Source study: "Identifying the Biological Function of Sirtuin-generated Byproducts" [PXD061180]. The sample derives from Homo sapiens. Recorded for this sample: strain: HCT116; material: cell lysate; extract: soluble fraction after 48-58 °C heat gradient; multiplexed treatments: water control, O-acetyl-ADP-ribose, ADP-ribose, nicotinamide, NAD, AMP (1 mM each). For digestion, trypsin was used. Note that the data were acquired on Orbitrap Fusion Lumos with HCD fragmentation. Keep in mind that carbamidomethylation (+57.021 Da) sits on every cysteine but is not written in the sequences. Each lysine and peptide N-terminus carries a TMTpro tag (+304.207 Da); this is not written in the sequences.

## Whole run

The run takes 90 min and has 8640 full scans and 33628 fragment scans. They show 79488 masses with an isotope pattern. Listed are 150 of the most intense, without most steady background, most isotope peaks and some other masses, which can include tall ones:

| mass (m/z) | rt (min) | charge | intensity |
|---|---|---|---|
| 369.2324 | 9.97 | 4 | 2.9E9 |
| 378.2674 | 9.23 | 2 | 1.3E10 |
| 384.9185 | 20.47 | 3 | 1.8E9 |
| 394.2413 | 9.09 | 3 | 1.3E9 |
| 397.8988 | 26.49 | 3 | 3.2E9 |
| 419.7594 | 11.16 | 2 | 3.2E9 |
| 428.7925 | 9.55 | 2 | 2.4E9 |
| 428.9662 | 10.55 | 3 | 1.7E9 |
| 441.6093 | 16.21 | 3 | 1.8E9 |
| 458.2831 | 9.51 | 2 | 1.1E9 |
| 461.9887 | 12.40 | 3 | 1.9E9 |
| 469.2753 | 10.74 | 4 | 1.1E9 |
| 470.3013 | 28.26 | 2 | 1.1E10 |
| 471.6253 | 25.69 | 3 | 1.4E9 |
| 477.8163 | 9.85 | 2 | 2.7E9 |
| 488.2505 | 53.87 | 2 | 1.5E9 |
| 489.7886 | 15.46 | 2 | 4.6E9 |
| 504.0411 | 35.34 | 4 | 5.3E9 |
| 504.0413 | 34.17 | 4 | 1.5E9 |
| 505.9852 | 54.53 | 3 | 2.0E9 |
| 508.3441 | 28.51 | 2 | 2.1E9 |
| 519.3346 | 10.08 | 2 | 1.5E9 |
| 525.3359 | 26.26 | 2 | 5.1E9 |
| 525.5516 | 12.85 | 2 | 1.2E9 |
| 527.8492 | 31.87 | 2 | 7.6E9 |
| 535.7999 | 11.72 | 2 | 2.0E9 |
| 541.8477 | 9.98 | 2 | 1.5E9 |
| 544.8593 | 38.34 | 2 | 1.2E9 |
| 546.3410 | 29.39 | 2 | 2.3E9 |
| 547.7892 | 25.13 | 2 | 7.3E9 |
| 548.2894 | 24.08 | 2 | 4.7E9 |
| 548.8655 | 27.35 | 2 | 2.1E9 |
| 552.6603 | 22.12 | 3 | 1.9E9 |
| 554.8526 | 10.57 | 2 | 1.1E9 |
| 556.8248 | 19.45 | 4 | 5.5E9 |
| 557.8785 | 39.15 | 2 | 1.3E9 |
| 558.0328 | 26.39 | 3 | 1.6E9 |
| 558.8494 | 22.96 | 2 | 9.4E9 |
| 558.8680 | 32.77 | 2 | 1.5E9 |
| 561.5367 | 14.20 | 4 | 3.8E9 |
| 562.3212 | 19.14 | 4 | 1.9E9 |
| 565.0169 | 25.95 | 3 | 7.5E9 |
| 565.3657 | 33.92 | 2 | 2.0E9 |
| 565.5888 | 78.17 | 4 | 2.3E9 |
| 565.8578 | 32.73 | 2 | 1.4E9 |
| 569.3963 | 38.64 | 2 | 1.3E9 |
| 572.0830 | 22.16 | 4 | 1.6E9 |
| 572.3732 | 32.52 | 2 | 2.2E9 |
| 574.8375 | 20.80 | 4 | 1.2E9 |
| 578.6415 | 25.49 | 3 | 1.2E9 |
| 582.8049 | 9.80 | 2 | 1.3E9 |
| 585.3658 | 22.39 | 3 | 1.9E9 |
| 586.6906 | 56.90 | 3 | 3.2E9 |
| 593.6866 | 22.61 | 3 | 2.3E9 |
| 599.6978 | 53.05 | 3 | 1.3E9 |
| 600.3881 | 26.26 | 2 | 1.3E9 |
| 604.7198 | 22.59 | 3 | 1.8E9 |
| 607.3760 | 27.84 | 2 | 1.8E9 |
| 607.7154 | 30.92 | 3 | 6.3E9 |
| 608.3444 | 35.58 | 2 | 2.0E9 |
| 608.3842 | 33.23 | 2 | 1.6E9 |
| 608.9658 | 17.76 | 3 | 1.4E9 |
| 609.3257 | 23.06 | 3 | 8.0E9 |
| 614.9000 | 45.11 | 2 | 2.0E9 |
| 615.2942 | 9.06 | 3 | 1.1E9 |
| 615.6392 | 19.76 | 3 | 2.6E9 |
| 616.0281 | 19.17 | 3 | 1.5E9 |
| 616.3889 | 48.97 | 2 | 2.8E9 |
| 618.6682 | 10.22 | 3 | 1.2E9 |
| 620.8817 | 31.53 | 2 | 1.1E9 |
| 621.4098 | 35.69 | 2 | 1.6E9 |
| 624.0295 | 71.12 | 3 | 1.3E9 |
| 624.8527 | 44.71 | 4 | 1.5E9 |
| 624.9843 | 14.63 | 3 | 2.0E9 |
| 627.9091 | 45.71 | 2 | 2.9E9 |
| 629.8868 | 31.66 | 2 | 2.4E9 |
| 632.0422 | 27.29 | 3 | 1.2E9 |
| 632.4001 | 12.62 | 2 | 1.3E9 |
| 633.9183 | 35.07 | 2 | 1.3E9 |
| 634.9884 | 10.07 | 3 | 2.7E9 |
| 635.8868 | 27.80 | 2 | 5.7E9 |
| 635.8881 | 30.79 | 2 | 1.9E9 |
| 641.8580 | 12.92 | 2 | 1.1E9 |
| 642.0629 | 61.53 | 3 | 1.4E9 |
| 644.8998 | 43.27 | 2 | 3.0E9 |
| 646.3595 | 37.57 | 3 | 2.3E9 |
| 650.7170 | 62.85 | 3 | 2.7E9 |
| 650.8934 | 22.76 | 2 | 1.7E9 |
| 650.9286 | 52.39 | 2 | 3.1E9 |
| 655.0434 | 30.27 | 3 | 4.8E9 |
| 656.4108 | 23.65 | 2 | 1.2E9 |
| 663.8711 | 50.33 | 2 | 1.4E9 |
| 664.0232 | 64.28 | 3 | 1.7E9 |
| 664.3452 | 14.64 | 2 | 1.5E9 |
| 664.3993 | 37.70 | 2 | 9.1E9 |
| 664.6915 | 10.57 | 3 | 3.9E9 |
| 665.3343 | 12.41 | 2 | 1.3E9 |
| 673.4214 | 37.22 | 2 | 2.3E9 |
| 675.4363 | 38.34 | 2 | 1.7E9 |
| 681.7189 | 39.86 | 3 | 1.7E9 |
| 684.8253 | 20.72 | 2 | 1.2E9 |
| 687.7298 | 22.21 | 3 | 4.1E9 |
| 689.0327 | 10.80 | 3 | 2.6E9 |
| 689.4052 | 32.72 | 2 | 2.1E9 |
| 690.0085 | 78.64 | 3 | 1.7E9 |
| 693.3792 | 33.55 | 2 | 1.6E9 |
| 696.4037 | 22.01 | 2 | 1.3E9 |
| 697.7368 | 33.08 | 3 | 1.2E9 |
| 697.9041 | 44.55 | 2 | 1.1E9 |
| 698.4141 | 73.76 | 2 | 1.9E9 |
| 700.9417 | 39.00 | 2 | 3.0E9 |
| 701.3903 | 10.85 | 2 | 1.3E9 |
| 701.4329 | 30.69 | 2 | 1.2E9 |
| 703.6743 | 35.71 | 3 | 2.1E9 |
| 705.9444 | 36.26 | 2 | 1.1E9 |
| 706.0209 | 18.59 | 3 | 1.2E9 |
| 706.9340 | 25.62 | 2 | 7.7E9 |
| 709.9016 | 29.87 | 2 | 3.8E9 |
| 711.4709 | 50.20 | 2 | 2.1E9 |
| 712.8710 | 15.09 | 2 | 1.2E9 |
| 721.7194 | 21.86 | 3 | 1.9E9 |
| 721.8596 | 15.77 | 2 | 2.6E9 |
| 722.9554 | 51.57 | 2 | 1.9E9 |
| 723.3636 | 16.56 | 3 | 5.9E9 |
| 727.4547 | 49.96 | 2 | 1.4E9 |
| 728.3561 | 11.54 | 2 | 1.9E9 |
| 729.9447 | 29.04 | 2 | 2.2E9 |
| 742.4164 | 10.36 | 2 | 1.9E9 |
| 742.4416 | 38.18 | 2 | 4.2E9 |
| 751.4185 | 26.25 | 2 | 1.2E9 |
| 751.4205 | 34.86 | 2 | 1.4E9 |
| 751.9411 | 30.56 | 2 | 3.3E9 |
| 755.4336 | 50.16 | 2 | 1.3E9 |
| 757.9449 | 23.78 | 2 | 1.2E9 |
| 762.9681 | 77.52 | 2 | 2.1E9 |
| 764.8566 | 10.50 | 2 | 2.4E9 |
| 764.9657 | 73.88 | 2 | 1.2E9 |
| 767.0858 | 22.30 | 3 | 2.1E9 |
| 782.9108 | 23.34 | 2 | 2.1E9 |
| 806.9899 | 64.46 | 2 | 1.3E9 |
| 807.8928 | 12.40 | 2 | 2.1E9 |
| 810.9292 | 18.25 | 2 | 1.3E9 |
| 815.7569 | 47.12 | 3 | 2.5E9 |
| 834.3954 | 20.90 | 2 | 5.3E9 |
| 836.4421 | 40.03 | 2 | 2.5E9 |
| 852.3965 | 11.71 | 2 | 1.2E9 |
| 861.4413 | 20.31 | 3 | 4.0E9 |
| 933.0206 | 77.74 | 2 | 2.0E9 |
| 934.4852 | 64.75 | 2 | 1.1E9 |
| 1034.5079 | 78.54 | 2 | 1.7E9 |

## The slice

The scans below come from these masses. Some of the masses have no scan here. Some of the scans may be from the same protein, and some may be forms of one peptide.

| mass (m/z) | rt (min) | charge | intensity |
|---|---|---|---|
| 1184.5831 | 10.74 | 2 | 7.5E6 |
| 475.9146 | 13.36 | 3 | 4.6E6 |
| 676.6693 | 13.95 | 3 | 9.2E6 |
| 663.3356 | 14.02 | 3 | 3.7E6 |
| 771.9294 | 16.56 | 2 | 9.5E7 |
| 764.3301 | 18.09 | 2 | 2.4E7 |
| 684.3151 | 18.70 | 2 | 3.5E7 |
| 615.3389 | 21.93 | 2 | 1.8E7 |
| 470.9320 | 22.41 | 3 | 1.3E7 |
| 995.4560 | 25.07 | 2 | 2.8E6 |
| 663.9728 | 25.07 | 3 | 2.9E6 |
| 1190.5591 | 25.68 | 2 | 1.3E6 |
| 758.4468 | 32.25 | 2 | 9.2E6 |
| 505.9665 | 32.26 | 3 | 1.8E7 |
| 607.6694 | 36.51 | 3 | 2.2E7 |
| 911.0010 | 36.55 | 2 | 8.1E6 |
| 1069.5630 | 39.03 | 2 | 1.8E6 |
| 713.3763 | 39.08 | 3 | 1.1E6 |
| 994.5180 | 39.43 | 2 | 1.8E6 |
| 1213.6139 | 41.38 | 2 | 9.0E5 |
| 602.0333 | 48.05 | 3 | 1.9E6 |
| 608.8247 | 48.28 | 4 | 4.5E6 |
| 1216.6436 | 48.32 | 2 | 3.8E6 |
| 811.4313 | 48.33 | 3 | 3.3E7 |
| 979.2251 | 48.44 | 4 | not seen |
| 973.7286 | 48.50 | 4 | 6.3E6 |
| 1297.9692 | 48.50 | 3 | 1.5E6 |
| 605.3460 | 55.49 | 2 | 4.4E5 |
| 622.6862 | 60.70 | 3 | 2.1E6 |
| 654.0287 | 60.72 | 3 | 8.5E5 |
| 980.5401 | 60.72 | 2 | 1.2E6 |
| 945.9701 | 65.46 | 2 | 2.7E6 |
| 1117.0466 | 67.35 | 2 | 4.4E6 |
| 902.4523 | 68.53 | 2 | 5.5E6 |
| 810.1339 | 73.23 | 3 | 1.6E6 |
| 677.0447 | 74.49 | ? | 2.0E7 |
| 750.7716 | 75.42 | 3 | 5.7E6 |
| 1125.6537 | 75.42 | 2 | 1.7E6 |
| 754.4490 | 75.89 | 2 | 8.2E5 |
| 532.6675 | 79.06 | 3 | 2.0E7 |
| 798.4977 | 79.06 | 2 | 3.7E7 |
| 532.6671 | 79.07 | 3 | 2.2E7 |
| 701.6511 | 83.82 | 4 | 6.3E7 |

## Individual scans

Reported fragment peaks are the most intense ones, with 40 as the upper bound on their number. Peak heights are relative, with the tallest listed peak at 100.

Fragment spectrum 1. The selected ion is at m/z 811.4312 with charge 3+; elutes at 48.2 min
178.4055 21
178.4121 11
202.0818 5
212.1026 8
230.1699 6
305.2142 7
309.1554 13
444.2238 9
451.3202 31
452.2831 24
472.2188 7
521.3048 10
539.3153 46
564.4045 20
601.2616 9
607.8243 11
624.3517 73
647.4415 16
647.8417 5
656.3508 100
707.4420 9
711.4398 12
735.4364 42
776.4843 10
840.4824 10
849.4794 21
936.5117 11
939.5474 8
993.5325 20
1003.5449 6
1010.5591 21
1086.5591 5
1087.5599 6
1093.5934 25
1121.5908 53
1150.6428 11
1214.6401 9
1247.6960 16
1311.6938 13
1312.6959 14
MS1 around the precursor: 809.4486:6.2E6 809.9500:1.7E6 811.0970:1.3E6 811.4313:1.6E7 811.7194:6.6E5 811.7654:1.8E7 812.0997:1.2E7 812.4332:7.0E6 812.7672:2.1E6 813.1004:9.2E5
Leading candidate: FSPVNSGQPPNYEM[Oxidation]LK
Est. probability: 99%
Competing matches: none
Source protein: Interferon-induced transmembrane protein 3 (IFITM3, Q01628) (or a close relative)
Assignments:
ion	m/z
int(NS)	202.0818
int(PN)	212.1026
intact tag	305.2142
int(PPN)	309.1554
y1	451.3202
b1	452.2831
int(PPNY)	472.2188
b2-H2O	521.3048
b2	539.3153
y2	564.4045
int(PPNYE)	601.2616
y7^2	607.8243
y8-CH4SO^2	624.3517
y3-CH4SO	647.4415
y8-NH3^2	647.8417
y8^2	656.3508
a4	707.4420
y3	711.4398
b4	735.4364
y4-CH4SO	776.4843
y4	840.4824
b5	849.4794
b6	936.5117
y5-CH4SO	939.5474
b7	993.5325
y5	1003.5449
a8	1093.5934
b8	1121.5908
y7-CH4SO	1150.6428
y7	1214.6401
y8-CH4SO	1247.6960
y8	1311.6938
y8 13C	1312.6959

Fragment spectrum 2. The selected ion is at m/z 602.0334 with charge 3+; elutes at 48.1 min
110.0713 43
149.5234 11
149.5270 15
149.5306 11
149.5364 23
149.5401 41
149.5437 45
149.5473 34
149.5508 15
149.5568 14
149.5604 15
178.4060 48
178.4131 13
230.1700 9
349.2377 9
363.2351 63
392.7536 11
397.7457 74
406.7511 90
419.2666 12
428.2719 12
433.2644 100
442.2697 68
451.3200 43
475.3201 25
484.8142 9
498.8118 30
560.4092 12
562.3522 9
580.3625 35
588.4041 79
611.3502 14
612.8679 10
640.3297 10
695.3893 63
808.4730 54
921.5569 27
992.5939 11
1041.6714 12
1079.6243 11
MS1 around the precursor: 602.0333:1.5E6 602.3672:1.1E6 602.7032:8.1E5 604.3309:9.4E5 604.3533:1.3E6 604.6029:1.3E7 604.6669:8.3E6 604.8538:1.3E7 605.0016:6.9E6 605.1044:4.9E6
Leading candidate: LGIHSALLDEK
Est. probability: 99%
Competing matches: none
Source protein: Glutaredoxin-related protein 5, mitochondrial (GLRX5, Q86SX6)
Assignments:
ion	m/z
Imm-H	110.0713
b4^2	363.2351
b5-H2O^2	397.7457
b5^2	406.7511
b6-H2O^2	433.2644
b6^2	442.2697
y1	451.3200
b2	475.3201
b7^2	498.8118
a3	560.4092
y2-H2O	562.3522
y2	580.3625
b3	588.4041
b9^2	612.8679
y3	695.3893
y4	808.4730
y5	921.5569
y6	992.5939
y7	1079.6243

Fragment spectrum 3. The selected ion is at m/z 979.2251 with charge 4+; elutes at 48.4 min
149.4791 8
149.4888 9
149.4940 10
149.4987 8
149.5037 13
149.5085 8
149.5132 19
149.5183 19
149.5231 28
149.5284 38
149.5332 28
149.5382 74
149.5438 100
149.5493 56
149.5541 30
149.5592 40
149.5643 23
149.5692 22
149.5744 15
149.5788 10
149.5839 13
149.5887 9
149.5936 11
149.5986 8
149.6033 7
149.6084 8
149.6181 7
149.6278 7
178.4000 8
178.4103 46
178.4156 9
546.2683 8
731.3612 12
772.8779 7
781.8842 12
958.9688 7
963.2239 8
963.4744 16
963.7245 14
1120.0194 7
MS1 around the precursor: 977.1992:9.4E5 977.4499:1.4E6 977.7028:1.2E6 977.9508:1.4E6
Leading candidate: DRPSESDELQTIQEDSAATSESLDVM[Oxidation]ASQK + a sodium ion in place of a proton (+21.982 Da) (site open)
Est. probability: 40%
Competing matches: none
Source protein: Myelin basic protein (MBP, P02686), if the peptide is right
Assignments:
ion	m/z
b7^2	546.2683
b10^2	731.3612
b11-H2O^2	772.8779
b11^2	781.8842
precursor-CH4SO^4	963.2239
precursor-CH4SO^4 13C	963.4744
precursor-CH4SO^4 13C2	963.7245
y18^2	1120.0194

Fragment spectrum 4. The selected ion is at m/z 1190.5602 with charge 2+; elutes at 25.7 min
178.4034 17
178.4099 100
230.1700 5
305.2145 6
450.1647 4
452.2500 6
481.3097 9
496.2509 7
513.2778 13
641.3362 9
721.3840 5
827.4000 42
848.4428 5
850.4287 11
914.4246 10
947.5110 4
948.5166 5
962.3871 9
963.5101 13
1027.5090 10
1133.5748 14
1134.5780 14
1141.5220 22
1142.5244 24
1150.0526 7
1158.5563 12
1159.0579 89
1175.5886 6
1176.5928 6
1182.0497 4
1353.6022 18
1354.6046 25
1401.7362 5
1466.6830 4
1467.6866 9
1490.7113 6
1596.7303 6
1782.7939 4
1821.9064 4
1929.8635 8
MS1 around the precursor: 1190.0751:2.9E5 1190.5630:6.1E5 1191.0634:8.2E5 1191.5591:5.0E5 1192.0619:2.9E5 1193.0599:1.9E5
Leading candidate: M[Oxidation]FGEELPDAQDGEQPGPSR
Est. probability: 90%
Competing matches: none
Source protein: RNA polymerase II subunit A C-terminal domain phosphatase (CTDP1, Q9Y5B0)
Assignments:
ion	m/z
intact tag	305.2145
b1	452.2500
y5-NH3	496.2509
y5	513.2778
y6	641.3362
b4-CH4SO	721.3840
y8	827.4000
b5-CH4SO	850.4287
b5	914.4246
b6-CH4SO	963.5101
b6	1027.5090
y11	1141.5220
y11 13C	1142.5244
precursor-CH4SO^2	1158.5563
b8-CH4SO	1175.5886
b8-CH4SO 13C	1176.5928
precursor-NH3^2	1182.0497
y13	1353.6022
y13 13C	1354.6046
y14	1466.6830

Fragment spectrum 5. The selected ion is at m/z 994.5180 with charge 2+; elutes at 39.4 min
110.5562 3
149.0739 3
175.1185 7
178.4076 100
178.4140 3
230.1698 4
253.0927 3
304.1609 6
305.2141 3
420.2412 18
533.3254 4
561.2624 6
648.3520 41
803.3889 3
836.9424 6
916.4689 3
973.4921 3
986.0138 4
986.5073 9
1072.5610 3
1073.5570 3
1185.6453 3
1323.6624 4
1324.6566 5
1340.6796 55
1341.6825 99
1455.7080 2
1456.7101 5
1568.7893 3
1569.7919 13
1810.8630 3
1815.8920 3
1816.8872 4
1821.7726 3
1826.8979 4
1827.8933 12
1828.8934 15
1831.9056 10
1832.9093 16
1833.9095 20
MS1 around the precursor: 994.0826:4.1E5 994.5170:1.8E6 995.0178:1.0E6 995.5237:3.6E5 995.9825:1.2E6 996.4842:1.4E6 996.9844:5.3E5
Leading candidate: DLDPNNVIIEQEER
Est. probability: 99%
Competing matches: none
Source protein: Zinc finger CCHC domain-containing protein 17 (ZCCHC17, Q9NP64)
Assignments:
ion	m/z
y1	175.1185
y2	304.1609
intact tag	305.2141
b1	420.2412
b2	533.3254
y4	561.2624
b3	648.3520
y6	803.3889
y7	916.4689
b6	973.4921
b7	1072.5610
b7 13C	1073.5570
b8	1185.6453
y11-NH3	1323.6624
y11-NH3 13C	1324.6566
y11	1340.6796
y12	1455.7080
y13	1568.7893

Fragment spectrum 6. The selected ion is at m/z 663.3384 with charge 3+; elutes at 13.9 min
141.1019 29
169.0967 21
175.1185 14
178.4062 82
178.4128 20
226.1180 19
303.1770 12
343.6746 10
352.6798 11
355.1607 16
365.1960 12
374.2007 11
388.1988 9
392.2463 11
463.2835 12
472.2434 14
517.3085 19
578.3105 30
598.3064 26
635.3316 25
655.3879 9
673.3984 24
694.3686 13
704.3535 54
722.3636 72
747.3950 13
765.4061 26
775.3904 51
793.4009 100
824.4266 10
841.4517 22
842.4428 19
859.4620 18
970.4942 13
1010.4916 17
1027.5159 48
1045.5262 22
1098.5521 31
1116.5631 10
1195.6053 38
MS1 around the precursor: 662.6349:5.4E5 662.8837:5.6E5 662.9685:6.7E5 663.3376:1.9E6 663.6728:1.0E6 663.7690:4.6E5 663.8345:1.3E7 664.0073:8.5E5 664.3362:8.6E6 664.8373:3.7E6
Leading candidate: no peptide assigned

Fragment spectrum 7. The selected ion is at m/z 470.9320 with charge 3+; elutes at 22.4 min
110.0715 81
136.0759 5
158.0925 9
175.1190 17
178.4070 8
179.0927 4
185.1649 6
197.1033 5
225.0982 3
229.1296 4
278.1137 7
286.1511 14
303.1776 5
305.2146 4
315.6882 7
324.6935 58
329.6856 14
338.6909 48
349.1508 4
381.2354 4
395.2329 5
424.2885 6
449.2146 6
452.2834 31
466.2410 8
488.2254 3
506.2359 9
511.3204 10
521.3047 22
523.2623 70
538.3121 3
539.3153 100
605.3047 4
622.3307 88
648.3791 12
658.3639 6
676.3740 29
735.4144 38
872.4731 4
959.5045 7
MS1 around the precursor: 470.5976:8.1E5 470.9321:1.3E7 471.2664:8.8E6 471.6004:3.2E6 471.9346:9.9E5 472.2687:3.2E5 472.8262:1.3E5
Leading candidate: FSHLVGYGAR
Est. probability: 99%
Competing matches: none
Source protein: Mitochondrial intermediate peptidase (MIPEP, Q99797)
Assignments:
ion	m/z
Imm-H	110.0715
Imm-Y	136.0759
y1-NH3	158.0925
y1	175.1190
int(SH-CO)	197.1033
int(SH)	225.0982
y2-NH3	229.1296
int(GYG)	278.1137
y3-NH3	286.1511
y3	303.1776
intact tag	305.2146
b3-H2O^2	329.6856
b3^2	338.6909
int(GYGA)	349.1508
b4^2	395.2329
a1	424.2885
y4-NH3	449.2146
b1	452.2834
y4	466.2410
y5-NH3	506.2359
a2	511.3204
b2-H2O	521.3047
y5	523.2623
b2	539.3153
y6-NH3	605.3047
y6	622.3307
a3	648.3791
b3-H2O	658.3639
b3	676.3740
y7	735.4144
y8	872.4731
y9	959.5045

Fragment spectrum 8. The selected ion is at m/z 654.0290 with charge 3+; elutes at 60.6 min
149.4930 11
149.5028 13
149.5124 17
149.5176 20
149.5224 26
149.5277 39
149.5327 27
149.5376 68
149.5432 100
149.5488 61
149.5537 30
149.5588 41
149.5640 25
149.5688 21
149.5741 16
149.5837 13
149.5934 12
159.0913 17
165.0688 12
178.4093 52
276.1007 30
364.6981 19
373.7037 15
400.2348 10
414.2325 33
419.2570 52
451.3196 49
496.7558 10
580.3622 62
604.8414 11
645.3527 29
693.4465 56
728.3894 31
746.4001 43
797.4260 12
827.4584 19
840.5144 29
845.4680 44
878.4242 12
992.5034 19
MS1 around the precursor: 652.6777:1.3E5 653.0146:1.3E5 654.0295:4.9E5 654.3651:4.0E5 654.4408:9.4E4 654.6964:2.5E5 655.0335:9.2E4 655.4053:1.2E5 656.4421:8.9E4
Leading candidate: NPETVM[Oxidation]QFLEK
Est. probability: 99%
Competing matches: none
Source protein: Mitochondrial intermediate peptidase (MIPEP, Q99797)
Assignments:
ion	m/z
b1	419.2570
y1	451.3196
y2	580.3622
b3	645.3527
y3	693.4465
b4-H2O	728.3894
b4	746.4001
b5-H2O	827.4584
y4	840.5144
b5	845.4680
b6	992.5034

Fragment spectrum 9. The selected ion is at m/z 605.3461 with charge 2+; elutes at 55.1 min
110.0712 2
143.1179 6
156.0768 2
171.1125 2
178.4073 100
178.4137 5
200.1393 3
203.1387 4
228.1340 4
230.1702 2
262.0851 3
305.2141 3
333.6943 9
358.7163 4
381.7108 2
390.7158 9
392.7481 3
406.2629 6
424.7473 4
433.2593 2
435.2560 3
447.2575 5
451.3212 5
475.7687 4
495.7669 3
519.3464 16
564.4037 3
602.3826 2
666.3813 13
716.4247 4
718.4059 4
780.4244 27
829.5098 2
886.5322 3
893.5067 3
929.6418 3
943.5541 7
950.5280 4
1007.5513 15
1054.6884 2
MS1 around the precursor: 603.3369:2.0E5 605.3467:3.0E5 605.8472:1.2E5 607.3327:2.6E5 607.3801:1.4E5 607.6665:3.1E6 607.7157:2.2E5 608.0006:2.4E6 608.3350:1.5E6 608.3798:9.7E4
Leading candidate: TLM[Oxidation]NLGGLA
Est. probability: 99%
Competing matches: none
Source protein: Transgelin-2 (TAGLN2, P37802)
Assignments:
ion	m/z
y2	203.1387
int(LGG)	228.1340
intact tag	305.2141
b1	406.2629
b2	519.3464
b3-CH4SO	602.3826
b3	666.3813
b4-CH4SO	716.4247
b4	780.4244
b5-CH4SO	829.5098
b6-CH4SO	886.5322
b5	893.5067
b7-CH4SO	943.5541
b6	950.5280
b7	1007.5513

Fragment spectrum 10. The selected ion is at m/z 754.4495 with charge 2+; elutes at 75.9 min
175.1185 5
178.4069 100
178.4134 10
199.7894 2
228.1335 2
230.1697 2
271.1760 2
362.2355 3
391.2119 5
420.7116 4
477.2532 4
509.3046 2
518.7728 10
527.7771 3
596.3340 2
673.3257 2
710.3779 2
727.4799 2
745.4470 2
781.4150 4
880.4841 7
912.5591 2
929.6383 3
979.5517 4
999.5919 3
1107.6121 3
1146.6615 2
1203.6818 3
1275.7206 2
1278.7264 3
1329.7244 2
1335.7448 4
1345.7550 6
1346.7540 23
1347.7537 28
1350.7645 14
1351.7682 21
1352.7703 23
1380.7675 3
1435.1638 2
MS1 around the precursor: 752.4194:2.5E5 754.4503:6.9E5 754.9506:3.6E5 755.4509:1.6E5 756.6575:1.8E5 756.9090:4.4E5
Leading candidate: GFSNAVVQILR
Est. probability: 99%
Competing matches: none
Source protein: Glutaredoxin-related protein 5, mitochondrial (GLRX5, Q86SX6)
Assignments:
ion	m/z
y1	175.1185
y2-NH3	271.1760
b1	362.2355
b2	509.3046
b3	596.3340
b4	710.3779
y6	727.4799
precursor-H2O^2	745.4470
b5	781.4150
b6	880.4841
y8	912.5591
b7	979.5517
y9	999.5919
b8	1107.6121
y10	1146.6615

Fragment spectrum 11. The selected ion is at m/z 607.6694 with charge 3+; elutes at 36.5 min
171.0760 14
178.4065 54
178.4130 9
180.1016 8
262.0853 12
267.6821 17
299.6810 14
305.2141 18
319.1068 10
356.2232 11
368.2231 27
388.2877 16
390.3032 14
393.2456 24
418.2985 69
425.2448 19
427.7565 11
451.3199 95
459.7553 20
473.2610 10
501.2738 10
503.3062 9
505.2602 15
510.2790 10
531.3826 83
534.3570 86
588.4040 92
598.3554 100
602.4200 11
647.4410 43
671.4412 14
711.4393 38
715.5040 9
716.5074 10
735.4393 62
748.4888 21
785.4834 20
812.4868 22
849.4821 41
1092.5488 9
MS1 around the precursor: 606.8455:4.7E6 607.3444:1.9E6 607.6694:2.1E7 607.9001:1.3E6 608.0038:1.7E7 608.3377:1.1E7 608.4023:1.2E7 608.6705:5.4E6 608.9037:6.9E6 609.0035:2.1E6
Leading candidate: LIGM[Oxidation]NCTLM[Oxidation]K
Est. probability: 99%
Competing matches: none
Source protein: Ribonucleoside-diphosphate reductase subunit M2 (RRM2, P31350)
Assignments:
ion	m/z
int(M[Oxidation]N)	262.0853
y2-CH4SO^2	267.6821
y2^2	299.6810
intact tag	305.2141
int(GM[Oxidation]N)	319.1068
y3^2	356.2232
a1	390.3032
b1	418.2985
y1	451.3199
b2	531.3826
y2-CH4SO	534.3570
b3	588.4040
y2	598.3554
y3-CH4SO	647.4410
b4-CH4SO	671.4412
y3	711.4393
b4	735.4393
y4-CH4SO	748.4888
b5-CH4SO	785.4834
y4	812.4868
b5	849.4821
b7-H2O	1092.5488

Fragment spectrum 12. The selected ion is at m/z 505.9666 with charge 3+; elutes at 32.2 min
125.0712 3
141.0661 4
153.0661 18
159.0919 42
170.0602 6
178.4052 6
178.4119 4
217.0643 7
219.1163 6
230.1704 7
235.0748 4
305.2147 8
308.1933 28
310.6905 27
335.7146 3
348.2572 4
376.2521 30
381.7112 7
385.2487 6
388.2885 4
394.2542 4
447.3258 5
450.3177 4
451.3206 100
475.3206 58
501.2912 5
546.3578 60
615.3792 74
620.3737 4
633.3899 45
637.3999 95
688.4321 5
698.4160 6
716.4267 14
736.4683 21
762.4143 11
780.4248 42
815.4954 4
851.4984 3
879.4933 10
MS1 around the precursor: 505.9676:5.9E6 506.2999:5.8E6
Leading candidate: AVASM[Oxidation]VWK
Est. probability: 99%
Competing matches: none
Source protein: Mitochondrial intermediate peptidase (MIPEP, Q99797)
Assignments:
ion	m/z
Imm-W	159.0919
int(SM[Oxidation]-H2O)	217.0643
int(SM[Oxidation])	235.0748
intact tag	305.2147
y2-NH3^2	310.6905
a1	348.2572
b1	376.2521
a2	447.3258
y1	451.3206
b2	475.3206
b3	546.3578
b4-H2O	615.3792
y2-NH3	620.3737
b4	633.3899
y2	637.3999
b5-CH4SO	716.4267
y3	736.4683
b5-H2O	762.4143
b5	780.4248
b6-CH4SO	815.4954
a6	851.4984
b6	879.4933

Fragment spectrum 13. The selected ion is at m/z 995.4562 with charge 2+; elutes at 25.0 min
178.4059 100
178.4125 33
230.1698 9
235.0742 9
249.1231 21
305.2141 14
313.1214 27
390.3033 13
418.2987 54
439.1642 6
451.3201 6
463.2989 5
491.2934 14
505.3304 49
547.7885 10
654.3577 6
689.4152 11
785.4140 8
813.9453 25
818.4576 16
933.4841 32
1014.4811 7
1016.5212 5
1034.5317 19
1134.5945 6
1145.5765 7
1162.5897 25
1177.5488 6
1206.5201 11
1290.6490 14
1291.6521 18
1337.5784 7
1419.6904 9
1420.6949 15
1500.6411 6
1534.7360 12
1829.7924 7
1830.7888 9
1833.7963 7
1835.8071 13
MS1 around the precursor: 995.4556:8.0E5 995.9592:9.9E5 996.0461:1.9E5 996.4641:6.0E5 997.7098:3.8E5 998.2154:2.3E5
Leading candidate: ISPSEDTQQENGSM[Oxidation]F
Est. probability: 99%
Competing matches: none
Source protein: Tyrosyl-DNA phosphodiesterase 2 (TDP2, O95551)
Assignments:
ion	m/z
int(SM[Oxidation])	235.0742
y2-CH4SO	249.1231
intact tag	305.2141
y2	313.1214
a1	390.3033
b1	418.2987
y4-H2O	439.1642
b2	505.3304
b4	689.4152
b5	818.4576
b6	933.4841
b7-H2O	1016.5212
b7	1034.5317
a8	1134.5945
b8	1162.5897
b9	1290.6490
b9 13C	1291.6521
b10	1419.6904

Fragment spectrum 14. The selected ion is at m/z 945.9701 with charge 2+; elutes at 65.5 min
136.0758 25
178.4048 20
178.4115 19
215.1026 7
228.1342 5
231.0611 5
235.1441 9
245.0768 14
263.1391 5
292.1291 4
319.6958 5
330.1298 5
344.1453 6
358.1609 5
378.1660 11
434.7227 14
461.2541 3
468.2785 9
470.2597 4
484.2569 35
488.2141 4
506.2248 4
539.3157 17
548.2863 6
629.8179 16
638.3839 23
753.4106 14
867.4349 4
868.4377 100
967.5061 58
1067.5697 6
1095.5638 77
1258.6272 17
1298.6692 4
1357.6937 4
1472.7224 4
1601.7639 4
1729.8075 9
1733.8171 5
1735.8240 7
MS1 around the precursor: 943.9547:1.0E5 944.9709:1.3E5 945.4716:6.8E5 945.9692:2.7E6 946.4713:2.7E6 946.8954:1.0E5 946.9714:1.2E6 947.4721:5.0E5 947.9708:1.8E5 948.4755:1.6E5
Leading candidate: YAVDDVQYVDEIAS
Est. probability: 99%
Competing matches: none
Source protein: Xaa-Pro dipeptidase (PEPD, P12955)
Assignments:
ion	m/z
Imm-Y	136.0758
int(VD)	215.1026
int(VQ)	228.1342
int(DD)	231.0611
int(YV-CO)	235.1441
int(DE)	245.0768
int(YV)	263.1391
int(QY)	292.1291
int(VDD)	330.1298
int(VDE)	344.1453
int(DEI)	358.1609
int(YVD)	378.1660
b1	468.2785
int(DVQY)	506.2248
b2	539.3157
b3	638.3839
b4	753.4106
b5	868.4377
b6	967.5061
a7	1067.5697
b7	1095.5638
b8	1258.6272
b9	1357.6937
b10	1472.7224
b11	1601.7639

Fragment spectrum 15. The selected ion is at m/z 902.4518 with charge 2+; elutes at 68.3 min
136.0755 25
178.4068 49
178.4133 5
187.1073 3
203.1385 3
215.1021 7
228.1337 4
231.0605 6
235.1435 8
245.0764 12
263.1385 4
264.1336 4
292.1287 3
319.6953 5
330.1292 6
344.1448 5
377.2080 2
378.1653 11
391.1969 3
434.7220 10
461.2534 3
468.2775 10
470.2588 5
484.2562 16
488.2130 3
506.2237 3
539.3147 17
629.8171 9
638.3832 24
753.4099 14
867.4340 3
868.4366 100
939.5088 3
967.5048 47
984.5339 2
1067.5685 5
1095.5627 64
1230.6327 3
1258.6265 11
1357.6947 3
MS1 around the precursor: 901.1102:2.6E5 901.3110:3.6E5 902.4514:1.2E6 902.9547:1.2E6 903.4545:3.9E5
Compared with scan 14, the neutral mass is about 87.04 Da lighter. The peaks in common include that scan's b2, b3, b4, b5, b6, b7, b8 and b9.
Leading candidate: YAVDDVQYVDEIA
Est. probability: 99%
Competing matches: none
Source protein: Xaa-Pro dipeptidase (PEPD, P12955)
Assignments:
ion	m/z
Imm-Y	136.0755
int(VD-CO)	187.1073
y2	203.1385
int(VD)	215.1021
int(VQ)	228.1337
int(DD)	231.0605
int(YV-CO)	235.1435
int(DE)	245.0764
int(YV)	263.1385
int(QY-CO)	264.1336
int(QY)	292.1287
int(VDD)	330.1292
int(VDE)	344.1448
int(YVD)	378.1653
int(VQY)	391.1969
b1	468.2775
int(DVQY)	506.2237
b2	539.3147
b3	638.3832
b4	753.4099
b5	868.4366
a6	939.5088
b6	967.5048
a7	1067.5685
b7	1095.5627
a8	1230.6327
b8	1258.6265
b9	1357.6947

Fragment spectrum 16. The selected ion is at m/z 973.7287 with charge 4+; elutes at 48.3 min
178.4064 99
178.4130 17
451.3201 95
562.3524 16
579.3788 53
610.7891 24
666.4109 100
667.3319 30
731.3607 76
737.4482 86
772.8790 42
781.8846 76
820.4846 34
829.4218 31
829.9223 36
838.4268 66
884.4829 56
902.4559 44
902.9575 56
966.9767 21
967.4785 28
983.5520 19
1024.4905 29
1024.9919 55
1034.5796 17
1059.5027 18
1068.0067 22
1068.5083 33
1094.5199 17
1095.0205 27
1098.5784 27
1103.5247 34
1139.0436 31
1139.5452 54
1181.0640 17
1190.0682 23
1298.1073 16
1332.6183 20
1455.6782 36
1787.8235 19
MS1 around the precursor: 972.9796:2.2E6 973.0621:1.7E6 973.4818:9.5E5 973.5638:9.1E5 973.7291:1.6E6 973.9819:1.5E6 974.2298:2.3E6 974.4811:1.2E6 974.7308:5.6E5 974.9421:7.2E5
Leading candidate: DRPSESDELQTIQEDSAATSESLDVM[Oxidation]ASQK
Est. probability: 99%
Competing matches: none
Source protein: Myelin basic protein (MBP, P02686)
Assignments:
ion	m/z
y1	451.3201
y2-NH3	562.3524
y2	579.3788
b8^2	610.7891
y3	666.4109
b9^2	667.3319
b10^2	731.3607
y4	737.4482
b11-H2O^2	772.8790
b11^2	781.8846
y5-CH4SO	820.4846
b12-H2O^2	829.4218
b12-H2O^2 13C	829.9223
b12^2	838.4268
y5	884.4829
b13^2	902.4559
b13^2 13C	902.9575
b14^2	966.9767
b14^2 13C	967.4785
y6	983.5520
b15^2	1024.4905
b15^2 13C	1024.9919
y7-CH4SO	1034.5796
b16-NH3^2	1059.5027
b16^2	1068.0067
b16^2 13C	1068.5083
b17-H2O^2	1094.5199
b17-NH3^2	1095.0205
y7	1098.5784
b17^2	1103.5247
b18^2	1139.0436
b18^2 13C	1139.5452
b19-NH3^2	1181.0640
b22-NH3^2	1332.6183

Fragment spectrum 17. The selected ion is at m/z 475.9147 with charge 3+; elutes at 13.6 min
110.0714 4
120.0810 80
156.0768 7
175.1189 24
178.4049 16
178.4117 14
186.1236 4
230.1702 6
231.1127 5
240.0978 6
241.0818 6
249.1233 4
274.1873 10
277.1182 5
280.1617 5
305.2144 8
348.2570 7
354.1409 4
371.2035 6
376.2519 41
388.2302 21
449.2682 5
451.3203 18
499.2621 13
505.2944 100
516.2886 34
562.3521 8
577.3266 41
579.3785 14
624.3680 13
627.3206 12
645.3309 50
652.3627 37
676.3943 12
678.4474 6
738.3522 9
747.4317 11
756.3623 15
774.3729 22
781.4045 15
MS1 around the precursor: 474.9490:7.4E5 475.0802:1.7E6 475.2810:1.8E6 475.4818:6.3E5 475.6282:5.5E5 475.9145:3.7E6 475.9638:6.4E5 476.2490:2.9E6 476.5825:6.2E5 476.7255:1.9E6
Leading candidate: AEFEEQNVR
Est. probability: 99%
Competing matches: none
Source protein: CGG triplet repeat-binding protein 1 (CGGBP1, Q9UFW8)
Assignments:
ion	m/z
Imm-F	120.0810
y1	175.1189
int(EF-CO)	249.1233
y2	274.1873
int(EF)	277.1182
intact tag	305.2144
a1	348.2570
y3-NH3	371.2035
b1	376.2519
y3	388.2302
y4-NH3	499.2621
b2	505.2944
y4	516.2886
a3	624.3680
y5-H2O	627.3206
y5	645.3309
b3	652.3627
y6-H2O	756.3623
y6	774.3729
b4	781.4045

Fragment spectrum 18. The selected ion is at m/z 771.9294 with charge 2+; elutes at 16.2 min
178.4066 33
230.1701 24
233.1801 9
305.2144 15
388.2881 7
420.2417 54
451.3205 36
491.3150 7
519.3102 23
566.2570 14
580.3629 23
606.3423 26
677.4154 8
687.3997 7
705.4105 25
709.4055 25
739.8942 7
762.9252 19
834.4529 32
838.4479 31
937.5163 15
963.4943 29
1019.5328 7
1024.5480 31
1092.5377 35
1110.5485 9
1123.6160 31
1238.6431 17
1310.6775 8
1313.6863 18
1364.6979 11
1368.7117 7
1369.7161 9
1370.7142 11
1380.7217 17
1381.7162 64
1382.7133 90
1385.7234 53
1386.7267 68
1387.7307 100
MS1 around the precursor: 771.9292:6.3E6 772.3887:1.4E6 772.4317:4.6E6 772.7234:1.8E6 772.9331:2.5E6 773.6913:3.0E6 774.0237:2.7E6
Leading candidate: DVSVEEEK
Est. probability: 99%
Competing matches: none
Source protein: Cytochrome b-245 chaperone 1 (CYBC1, Q9BQA9)
Assignments:
ion	m/z
intact tag	305.2144
b1	420.2417
y1	451.3205
a2	491.3150
b2	519.3102
y2	580.3629
b3	606.3423
a4	677.4154
b4-H2O	687.3997
b4	705.4105
y3	709.4055
precursor-H2O^2	762.9252
b5	834.4529
y4	838.4479
y5	937.5163
b6	963.4943
y6	1024.5480
b7	1092.5377
y7	1123.6160

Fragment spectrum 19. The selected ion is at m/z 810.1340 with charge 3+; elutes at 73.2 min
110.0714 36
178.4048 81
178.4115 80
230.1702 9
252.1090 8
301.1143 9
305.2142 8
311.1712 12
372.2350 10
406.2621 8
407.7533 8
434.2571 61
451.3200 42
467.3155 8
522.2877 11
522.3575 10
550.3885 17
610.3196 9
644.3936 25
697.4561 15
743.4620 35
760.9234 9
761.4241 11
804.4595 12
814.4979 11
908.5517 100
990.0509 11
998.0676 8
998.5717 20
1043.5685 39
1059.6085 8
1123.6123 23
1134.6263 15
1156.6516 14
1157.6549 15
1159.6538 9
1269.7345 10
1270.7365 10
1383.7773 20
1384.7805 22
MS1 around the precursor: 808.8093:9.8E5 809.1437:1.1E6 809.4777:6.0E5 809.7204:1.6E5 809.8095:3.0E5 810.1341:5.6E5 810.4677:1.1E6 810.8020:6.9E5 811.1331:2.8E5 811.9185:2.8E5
Leading candidate: EPLVANDILNHPNFVK
Est. probability: 99%
Competing matches: none
Source protein: VWFA and cache domain-containing protein 1 (CACHD1, Q5VU97)
Assignments:
ion	m/z
Imm-H	110.0714
int(NH)	252.1090
int(AND)	301.1143
intact tag	305.2142
a1	406.2621
b1	434.2571
y1	451.3200
y2	550.3885
int(PLVAND)	610.3196
b3	644.3936
y3	697.4561
b4	743.4620
b11^2	760.9234
b11^2 13C	761.4241
precursor-NH3^3	804.4595
b5	814.4979
y5	908.5517
y15^2	998.0676
b7	1043.5685
b8	1156.6516
b8 13C	1157.6549
y7	1159.6538
b9	1269.7345
b9 13C	1270.7365
b10	1383.7773
b10 13C	1384.7805

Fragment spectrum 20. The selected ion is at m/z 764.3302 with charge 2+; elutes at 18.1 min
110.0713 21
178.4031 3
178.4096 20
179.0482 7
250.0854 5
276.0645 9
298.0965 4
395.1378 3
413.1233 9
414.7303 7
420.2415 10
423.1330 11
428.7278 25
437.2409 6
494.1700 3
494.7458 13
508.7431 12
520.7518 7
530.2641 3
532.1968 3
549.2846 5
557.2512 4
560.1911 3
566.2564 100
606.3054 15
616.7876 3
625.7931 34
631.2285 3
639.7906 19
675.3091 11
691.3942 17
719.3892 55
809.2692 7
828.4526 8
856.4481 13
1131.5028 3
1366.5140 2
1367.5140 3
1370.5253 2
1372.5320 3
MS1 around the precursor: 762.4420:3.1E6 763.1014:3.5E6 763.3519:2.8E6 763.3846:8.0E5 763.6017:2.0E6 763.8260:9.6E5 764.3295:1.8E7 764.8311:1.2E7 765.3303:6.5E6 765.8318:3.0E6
Leading candidate: DEGLHCDFAC
Est. probability: 99%
Competing matches: none
Source protein: Ribonucleoside-diphosphate reductase subunit M2 (RRM2, P31350) (or a close relative)
Assignments:
ion	m/z
Imm-H	110.0713
y1	179.0482
y2	250.0854
int(CD)	276.0645
int(HC)	298.0965
int(HCD)	413.1233
b1	420.2415
int(CDF)	423.1330
b5^2	428.7278
y4-H2O	494.1700
b6^2	508.7431
b2	549.2846
b7-H2O^2	557.2512
int(HCDF)	560.1911
b7^2	566.2564
b3	606.3054
b8^2	639.7906
b9^2	675.3091
a4	691.3942
b4	719.3892
y6	809.2692
a5	828.4526
b5	856.4481
b7	1131.5028

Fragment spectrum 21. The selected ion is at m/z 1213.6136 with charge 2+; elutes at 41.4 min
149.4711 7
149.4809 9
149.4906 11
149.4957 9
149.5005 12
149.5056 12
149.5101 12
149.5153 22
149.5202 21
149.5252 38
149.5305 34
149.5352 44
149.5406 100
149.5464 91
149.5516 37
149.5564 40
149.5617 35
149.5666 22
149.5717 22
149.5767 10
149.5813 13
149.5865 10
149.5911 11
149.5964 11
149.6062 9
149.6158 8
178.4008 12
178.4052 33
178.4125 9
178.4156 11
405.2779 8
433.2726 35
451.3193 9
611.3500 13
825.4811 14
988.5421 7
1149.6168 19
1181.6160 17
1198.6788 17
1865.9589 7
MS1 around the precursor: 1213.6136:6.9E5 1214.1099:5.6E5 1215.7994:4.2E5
Leading candidate: QPSM[Oxidation]SETM[Oxidation]PLYTLCK
Est. probability: 90%
Competing matches: none
Source protein: RNA polymerase II subunit A C-terminal domain phosphatase (CTDP1, Q9Y5B0)
Assignments:
ion	m/z
a1	405.2779
b1	433.2726
y1	451.3193
y2	611.3500
y4	825.4811
y5	988.5421
precursor-CH4SO^2	1181.6160
y7	1198.6788

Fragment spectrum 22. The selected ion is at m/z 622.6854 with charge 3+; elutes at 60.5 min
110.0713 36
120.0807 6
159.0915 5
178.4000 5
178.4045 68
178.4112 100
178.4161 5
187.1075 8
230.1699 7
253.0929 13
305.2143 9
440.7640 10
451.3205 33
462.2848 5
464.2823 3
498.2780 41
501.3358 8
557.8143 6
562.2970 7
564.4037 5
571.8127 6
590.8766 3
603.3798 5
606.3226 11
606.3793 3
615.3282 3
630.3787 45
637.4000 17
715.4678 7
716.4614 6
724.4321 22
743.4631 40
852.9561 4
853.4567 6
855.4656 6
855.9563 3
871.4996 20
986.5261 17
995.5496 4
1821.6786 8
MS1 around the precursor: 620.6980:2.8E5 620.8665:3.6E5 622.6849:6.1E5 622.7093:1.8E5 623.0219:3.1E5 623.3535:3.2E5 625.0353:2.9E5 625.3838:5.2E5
Leading candidate: PVELHDFSWK
Est. probability: 99%
Competing matches: none
Source protein: CUB domain-containing protein 1 (CDCP1, Q9H5V8)
Assignments:
ion	m/z
Imm-H	110.0713
Imm-F	120.0807
Imm-W	159.0915
int(HD)	253.0929
intact tag	305.2143
b5^2	440.7640
y1	451.3205
b6^2	498.2780
b2	501.3358
y6^2	562.2970
b7^2	571.8127
b8-H2O^2	606.3226
b8^2	615.3282
b3	630.3787
y2	637.4000
a4	715.4678
y3	724.4321
b4	743.4631
y4	871.4996
y5	986.5261
b6	995.5496

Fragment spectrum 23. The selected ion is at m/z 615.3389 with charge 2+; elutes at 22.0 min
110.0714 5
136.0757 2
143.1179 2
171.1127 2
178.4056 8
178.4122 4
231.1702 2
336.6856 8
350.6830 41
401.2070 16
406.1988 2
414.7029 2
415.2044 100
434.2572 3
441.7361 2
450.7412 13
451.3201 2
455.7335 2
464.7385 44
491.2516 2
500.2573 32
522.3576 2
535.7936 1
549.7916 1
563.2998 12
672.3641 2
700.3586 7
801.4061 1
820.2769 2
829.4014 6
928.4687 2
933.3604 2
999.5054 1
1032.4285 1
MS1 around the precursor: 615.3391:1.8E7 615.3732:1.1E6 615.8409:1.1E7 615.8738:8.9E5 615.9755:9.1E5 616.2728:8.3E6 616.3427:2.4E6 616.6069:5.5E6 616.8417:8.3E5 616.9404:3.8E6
Leading candidate: EEHEVAVL
Est. probability: 99%
Competing matches: none
Source protein: Interferon-induced transmembrane protein 3 (IFITM3, Q01628) (or a close relative)
Assignments:
ion	m/z
Imm-H	110.0714
int(VA-CO)	143.1179
int(VA)	171.1127
y2	231.1702
b4-H2O^2	406.1988
b4^2	415.2044
b1	434.2572
b5-H2O^2	455.7335
b5^2	464.7385
b6-H2O^2	491.2516
b6^2	500.2573
b7^2	549.7916
b2	563.2998
a3	672.3641
b3	700.3586
a4	801.4061
b4	829.4014
b5	928.4687
b6	999.5054

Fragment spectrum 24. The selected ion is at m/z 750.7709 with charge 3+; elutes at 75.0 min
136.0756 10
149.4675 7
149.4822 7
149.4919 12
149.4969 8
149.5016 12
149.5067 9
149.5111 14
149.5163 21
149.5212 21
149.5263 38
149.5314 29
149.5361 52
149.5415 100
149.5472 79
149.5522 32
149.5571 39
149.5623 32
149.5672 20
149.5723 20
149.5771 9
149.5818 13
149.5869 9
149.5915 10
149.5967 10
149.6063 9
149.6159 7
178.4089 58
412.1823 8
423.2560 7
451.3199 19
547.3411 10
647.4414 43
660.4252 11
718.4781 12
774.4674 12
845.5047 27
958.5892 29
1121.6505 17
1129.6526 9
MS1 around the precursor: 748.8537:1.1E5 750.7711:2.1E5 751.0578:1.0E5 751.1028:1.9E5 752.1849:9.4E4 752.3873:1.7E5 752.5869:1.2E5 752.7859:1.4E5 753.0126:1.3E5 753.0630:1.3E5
Leading candidate: ELINALYPEGQAPVK
Est. probability: 99%
Competing matches: none
Source protein: Transgelin-2 (TAGLN2, P37802)
Assignments:
ion	m/z
Imm-Y	136.0756
int(PEGQ)	412.1823
y1	451.3199
b2	547.3411
y3	647.4414
b3	660.4252
y4	718.4781
b4	774.4674
b5	845.5047
b6	958.5892
b7	1121.6505
y8	1129.6526

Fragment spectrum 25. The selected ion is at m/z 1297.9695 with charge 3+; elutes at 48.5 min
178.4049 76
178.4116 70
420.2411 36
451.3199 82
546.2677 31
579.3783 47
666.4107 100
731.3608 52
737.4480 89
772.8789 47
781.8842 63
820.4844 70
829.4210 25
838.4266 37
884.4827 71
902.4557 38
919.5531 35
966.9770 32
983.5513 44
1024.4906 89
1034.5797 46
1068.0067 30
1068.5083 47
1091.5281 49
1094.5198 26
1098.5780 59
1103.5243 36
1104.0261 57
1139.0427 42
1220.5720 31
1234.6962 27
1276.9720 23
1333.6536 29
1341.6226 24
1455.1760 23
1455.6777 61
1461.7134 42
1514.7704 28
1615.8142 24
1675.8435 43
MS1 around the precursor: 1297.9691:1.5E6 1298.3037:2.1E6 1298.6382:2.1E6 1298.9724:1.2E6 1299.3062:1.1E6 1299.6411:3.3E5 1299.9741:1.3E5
Same neutral mass as scan 16, in a different charge state and at about the same time. Recurring here: that scan's b18^2, y1, y2, y3, y4, y5, y6 and y7.
Leading candidate: DRPSESDELQTIQEDSAATSESLDVM[Oxidation]ASQK
Est. probability: 99%
Competing matches: none
Source protein: Myelin basic protein (MBP, P02686)
Assignments:
ion	m/z
b1	420.2411
y1	451.3199
b7^2	546.2677
y2	579.3783
y3	666.4107
b10^2	731.3608
y4	737.4480
b11-H2O^2	772.8789
b11^2	781.8842
y5-CH4SO	820.4844
b12-H2O^2	829.4210
b12^2	838.4266
y5	884.4827
b13^2	902.4557
y6-CH4SO	919.5531
b14^2	966.9770
y6	983.5513
b15^2	1024.4906
y7-CH4SO	1034.5797
b16^2	1068.0067
b16^2 13C	1068.5083
b7	1091.5281
b17-H2O^2	1094.5198
y7	1098.5780
b17^2	1103.5243
b17^2 13C	1104.0261
b18^2	1139.0427
b8	1220.5720
y9-CH4SO	1234.6962
b9	1333.6536
b24^2	1455.1760
b24^2 13C	1455.6777
b10	1461.7134
y11	1514.7704
y12	1615.8142
b12	1675.8435

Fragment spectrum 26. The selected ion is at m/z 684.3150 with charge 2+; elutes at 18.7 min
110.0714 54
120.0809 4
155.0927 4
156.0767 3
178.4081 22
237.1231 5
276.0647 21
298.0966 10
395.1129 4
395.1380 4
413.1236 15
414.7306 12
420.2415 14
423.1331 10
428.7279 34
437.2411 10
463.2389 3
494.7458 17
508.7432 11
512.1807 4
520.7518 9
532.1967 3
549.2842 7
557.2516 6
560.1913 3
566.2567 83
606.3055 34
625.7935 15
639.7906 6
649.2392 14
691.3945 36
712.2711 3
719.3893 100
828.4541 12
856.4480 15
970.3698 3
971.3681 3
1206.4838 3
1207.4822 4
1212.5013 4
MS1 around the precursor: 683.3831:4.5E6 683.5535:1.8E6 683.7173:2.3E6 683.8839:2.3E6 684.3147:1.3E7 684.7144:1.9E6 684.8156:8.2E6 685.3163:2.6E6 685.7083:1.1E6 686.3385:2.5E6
Relative to scan 20, the neutral mass is about 160.03 Da lighter. Recurring here: that scan's b2, b3, b4, b5, b5^2, b6^2, b7^2 and b8^2. Moved by the same mass: scan 20's y6 to 649.2392 (y5 here).
Leading candidate: DEGLHCDFA
Est. probability: 99%
Competing matches: none
Source protein: Ribonucleoside-diphosphate reductase subunit M2 (RRM2, P31350) (or a close relative)
Assignments:
ion	m/z
Imm-H	110.0714
Imm-F	120.0809
y2	237.1231
int(CD)	276.0647
int(HC)	298.0966
int(HCD)	413.1236
b1	420.2415
int(CDF)	423.1331
b5^2	428.7279
b6^2	508.7432
y4	512.1807
b2	549.2842
b7-H2O^2	557.2516
int(HCDF)	560.1913
b7^2	566.2567
b3	606.3055
b8^2	639.7906
y5	649.2392
a4	691.3945
b4	719.3893
a5	828.4541
b5	856.4480

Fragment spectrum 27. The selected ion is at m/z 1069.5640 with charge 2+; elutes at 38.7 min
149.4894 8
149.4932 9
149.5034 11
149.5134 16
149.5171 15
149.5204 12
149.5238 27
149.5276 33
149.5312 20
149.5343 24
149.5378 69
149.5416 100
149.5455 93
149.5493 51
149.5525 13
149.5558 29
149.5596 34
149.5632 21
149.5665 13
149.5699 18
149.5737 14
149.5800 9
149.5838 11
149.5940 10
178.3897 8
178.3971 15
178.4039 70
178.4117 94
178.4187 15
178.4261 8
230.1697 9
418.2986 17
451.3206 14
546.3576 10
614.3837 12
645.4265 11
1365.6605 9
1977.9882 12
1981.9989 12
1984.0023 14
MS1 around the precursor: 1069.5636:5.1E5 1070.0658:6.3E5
Leading candidate: LQVEGGGCSGFQYK
Est. probability: 90%
Competing matches: none
Source protein: Iron-sulfur cluster assembly 2 homolog, mitochondrial (ISCA2, Q86U28)
Assignments:
ion	m/z
b1	418.2986
y1	451.3206
b2	546.3576
y2	614.3837
b3	645.4265

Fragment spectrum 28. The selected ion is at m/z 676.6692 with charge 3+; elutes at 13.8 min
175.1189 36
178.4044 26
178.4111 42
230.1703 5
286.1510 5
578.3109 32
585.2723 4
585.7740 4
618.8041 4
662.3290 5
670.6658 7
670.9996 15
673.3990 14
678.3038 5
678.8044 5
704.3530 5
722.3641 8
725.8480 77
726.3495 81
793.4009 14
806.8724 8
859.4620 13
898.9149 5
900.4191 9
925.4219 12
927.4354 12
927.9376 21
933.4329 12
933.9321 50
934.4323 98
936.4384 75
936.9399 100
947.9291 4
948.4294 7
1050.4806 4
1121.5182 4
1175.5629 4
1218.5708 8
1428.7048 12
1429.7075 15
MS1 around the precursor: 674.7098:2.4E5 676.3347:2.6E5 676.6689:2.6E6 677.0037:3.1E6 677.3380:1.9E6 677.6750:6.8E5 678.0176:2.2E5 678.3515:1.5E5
Leading candidate: SADGSAPAGEGEGVTLQR, carrying a sodium ion in place of a proton (+21.982 Da) at an undetermined site
Est. probability: 40%
Competing matches: none
Source protein: Large neutral amino acids transporter small subunit 1 (SLC7A5, Q01650), if the peptide is right
Assignments:
ion	m/z
y1	175.1189
y2-NH3	286.1510
b3	578.3109
precursor-H2O^3	670.6658
precursor-NH3^3	670.9996
y6	673.3990
b5-H2O	704.3530
b5	722.3641
y15^2	725.8480
y15^2 13C	726.3495
b6	793.4009
y8	859.4620
y10-NH3	1050.4806
y11-NH3	1121.5182
y12-NH3	1218.5708

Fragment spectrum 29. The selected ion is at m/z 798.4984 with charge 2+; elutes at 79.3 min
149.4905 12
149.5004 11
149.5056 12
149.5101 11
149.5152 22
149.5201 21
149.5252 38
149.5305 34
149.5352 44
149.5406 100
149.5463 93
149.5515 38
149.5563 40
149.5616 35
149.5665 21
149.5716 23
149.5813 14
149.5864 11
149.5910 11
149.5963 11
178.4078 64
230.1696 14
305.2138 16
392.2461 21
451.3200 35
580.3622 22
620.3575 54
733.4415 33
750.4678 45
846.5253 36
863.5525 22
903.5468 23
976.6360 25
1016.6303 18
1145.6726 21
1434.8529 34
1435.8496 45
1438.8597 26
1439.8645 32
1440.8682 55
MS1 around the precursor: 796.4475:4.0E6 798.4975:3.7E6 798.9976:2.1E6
Leading candidate: SLDLLGLEK
Est. probability: 99%
Competing matches: none
Source protein: Tyrosyl-DNA phosphodiesterase 2 (TDP2, O95551)
Assignments:
ion	m/z
intact tag	305.2138
b1	392.2461
y1	451.3200
y2	580.3622
b3	620.3575
b4	733.4415
y4	750.4678
b5	846.5253
y5	863.5525
b6	903.5468
y6	976.6360
b7	1016.6303
b8	1145.6726

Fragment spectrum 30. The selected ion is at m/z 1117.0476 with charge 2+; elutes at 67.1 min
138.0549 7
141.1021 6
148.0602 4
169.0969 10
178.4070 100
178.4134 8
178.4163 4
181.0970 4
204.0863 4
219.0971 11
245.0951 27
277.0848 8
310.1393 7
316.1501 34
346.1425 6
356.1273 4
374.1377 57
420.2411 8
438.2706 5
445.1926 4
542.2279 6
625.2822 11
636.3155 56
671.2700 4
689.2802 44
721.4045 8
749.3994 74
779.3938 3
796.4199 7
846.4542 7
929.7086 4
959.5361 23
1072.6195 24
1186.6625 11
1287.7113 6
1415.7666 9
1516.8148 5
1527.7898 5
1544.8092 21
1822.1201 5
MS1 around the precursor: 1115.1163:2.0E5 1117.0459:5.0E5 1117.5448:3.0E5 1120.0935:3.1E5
Leading candidate: DTDIPLLNTQEPM[Oxidation]EPAE
Est. probability: 99%
Competing matches: none
Source protein: CUB domain-containing protein 1 (CDCP1, Q9H5V8)
Assignments:
ion	m/z
int(PA-CO)	141.1021
y1	148.0602
int(PA)	169.0969
y2	219.0971
int(PM[Oxidation])	245.0951
int(M[Oxidation]E)	277.0848
y3	316.1501
int(EPM[Oxidation]-H2O)	356.1273
int(EPM[Oxidation])	374.1377
b1	420.2411
int(PLLN)	438.2706
y4	445.1926
int(PM[Oxidation]EPA)	542.2279
y6-CH4SO	625.2822
b3	636.3155
y6-H2O	671.2700
y6	689.2802
a4	721.4045
b4	749.3994
b5	846.4542
b6	959.5361
b7	1072.6195
b8	1186.6625
b9	1287.7113
b10	1415.7666
a11	1516.8148
b11-NH3	1527.7898
b11	1544.8092

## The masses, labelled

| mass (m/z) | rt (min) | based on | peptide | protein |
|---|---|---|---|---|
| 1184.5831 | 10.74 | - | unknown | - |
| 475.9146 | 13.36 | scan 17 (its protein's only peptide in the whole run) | AEFEEQNVR | CGGBP1 (rests on one peptide) |
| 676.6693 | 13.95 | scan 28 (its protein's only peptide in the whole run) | SADGSAPAGEGEGVTLQR, carrying a sodium ion in place of a proton (+21.982 Da) at an undetermined site (only a guess) | SLC7A5, if the peptide is right (rests on one peptide) |
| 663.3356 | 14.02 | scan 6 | unknown | - |
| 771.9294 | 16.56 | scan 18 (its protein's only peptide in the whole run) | DVSVEEEK | CYBC1 (rests on one peptide) |
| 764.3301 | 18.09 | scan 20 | DEGLHCDFAC | RRM2 (or a close relative) |
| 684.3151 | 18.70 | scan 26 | DEGLHCDFA | RRM2 (or a close relative) |
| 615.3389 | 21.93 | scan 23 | EEHEVAVL | IFITM3 (or a close relative) |
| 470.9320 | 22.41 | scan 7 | FSHLVGYGAR | MIPEP |
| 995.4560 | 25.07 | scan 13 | ISPSEDTQQENGSM[Oxidation]F | TDP2 |
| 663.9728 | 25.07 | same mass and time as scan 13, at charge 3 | ISPSEDTQQENGSM[Oxidation]F | TDP2 |
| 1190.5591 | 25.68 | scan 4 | M[Oxidation]FGEELPDAQDGEQPGPSR | CTDP1 |
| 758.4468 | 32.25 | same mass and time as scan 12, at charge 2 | AVASM[Oxidation]VWK | MIPEP |
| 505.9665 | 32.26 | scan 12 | AVASM[Oxidation]VWK | MIPEP |
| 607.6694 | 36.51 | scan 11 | LIGM[Oxidation]NCTLM[Oxidation]K | RRM2 |
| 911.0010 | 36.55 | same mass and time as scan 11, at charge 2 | LIGM[Oxidation]NCTLM[Oxidation]K | RRM2 |
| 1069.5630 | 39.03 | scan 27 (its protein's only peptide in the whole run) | LQVEGGGCSGFQYK | ISCA2 (rests on one peptide) |
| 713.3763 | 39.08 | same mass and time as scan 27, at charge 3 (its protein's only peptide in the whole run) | LQVEGGGCSGFQYK | ISCA2 (rests on one peptide) |
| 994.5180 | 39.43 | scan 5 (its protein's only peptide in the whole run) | DLDPNNVIIEQEER | ZCCHC17 (rests on one peptide) |
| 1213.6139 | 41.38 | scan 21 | QPSM[Oxidation]SETM[Oxidation]PLYTLCK | CTDP1 |
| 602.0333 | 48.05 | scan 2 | LGIHSALLDEK | GLRX5 |
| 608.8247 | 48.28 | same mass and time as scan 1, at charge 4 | FSPVNSGQPPNYEM[Oxidation]LK | IFITM3 (or a close relative) |
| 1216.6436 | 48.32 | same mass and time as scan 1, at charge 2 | FSPVNSGQPPNYEM[Oxidation]LK | IFITM3 (or a close relative) |
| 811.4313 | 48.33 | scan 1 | FSPVNSGQPPNYEM[Oxidation]LK | IFITM3 (or a close relative) |
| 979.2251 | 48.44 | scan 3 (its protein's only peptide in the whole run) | DRPSESDELQTIQEDSAATSESLDVM[Oxidation]ASQK, carrying a sodium ion in place of a proton (+21.982 Da) at an undetermined site (only a guess) | MBP, if the peptide is right (rests on one peptide) |
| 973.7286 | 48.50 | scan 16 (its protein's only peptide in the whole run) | DRPSESDELQTIQEDSAATSESLDVM[Oxidation]ASQK | MBP (rests on one peptide) |
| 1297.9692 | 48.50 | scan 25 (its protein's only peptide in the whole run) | DRPSESDELQTIQEDSAATSESLDVM[Oxidation]ASQK | MBP (rests on one peptide) |
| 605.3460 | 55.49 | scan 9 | TLM[Oxidation]NLGGLA | TAGLN2 |
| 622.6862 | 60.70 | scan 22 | PVELHDFSWK | CDCP1 |
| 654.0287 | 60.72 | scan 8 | NPETVM[Oxidation]QFLEK | MIPEP |
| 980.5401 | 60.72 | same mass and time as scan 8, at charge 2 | NPETVM[Oxidation]QFLEK | MIPEP |
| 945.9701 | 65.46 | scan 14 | YAVDDVQYVDEIAS | PEPD |
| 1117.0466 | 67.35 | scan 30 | DTDIPLLNTQEPM[Oxidation]EPAE | CDCP1 |
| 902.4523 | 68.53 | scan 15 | YAVDDVQYVDEIA | PEPD |
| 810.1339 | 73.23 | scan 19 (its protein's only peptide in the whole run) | EPLVANDILNHPNFVK | CACHD1 (rests on one peptide) |
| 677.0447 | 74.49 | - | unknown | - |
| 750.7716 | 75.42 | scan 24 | ELINALYPEGQAPVK | TAGLN2 |
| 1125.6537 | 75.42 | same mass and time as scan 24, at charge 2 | ELINALYPEGQAPVK | TAGLN2 |
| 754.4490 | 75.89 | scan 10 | GFSNAVVQILR | GLRX5 |
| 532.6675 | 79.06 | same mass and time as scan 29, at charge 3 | SLDLLGLEK | TDP2 |
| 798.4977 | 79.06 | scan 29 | SLDLLGLEK | TDP2 |
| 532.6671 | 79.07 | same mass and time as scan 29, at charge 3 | SLDLLGLEK | TDP2 |
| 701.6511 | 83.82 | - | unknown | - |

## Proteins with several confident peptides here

- Scans 1 and 23: 2 peptides of Interferon-induced transmembrane protein 3 (IFITM3, Q01628). These scans cover residues 9-32 of its 133 residues. Each could also come from a close relative.
- Scans 2 and 10: 2 peptides of Glutaredoxin-related protein 5, mitochondrial (GLRX5, Q86SX6). These scans cover residues 68-78 and 141-151 of its 157 residues.
- Scans 4 and 21: 2 peptides of RNA polymerase II subunit A C-terminal domain phosphatase (CTDP1, Q9Y5B0). These scans cover residues 815-833 and 837-851 of its 961 residues.
- Scans 7, 8 and 12: 3 peptides of Mitochondrial intermediate peptidase (MIPEP, Q99797). These scans cover residues 313-323, 622-631 and 640-647 of its 713 residues.
- Scans 9 and 24: 2 peptides of Transgelin-2 (TAGLN2, P37802). These scans cover residues 64-78 and 128-136 of its 199 residues.
- Scans 11, 20 and 26: 3 peptides of Ribonucleoside-diphosphate reductase subunit M2 (RRM2, P31350). These scans cover residues 265-274 and 312-321 of its 389 residues. 2 of the peptides could also come from a close relative.
- Scans 13 and 29: 2 peptides of Tyrosyl-DNA phosphodiesterase 2 (TDP2, O95551). These scans cover residues 100-114 and 333-341 of its 362 residues.
- Scans 14 and 15: 2 peptides of Xaa-Pro dipeptidase (PEPD, P12955). These scans cover residues 121-134 of its 493 residues.
- Scans 22 and 30: 2 peptides of CUB domain-containing protein 1 (CDCP1, Q9H5V8). These scans cover residues 440-449 and 820-836 of its 836 residues.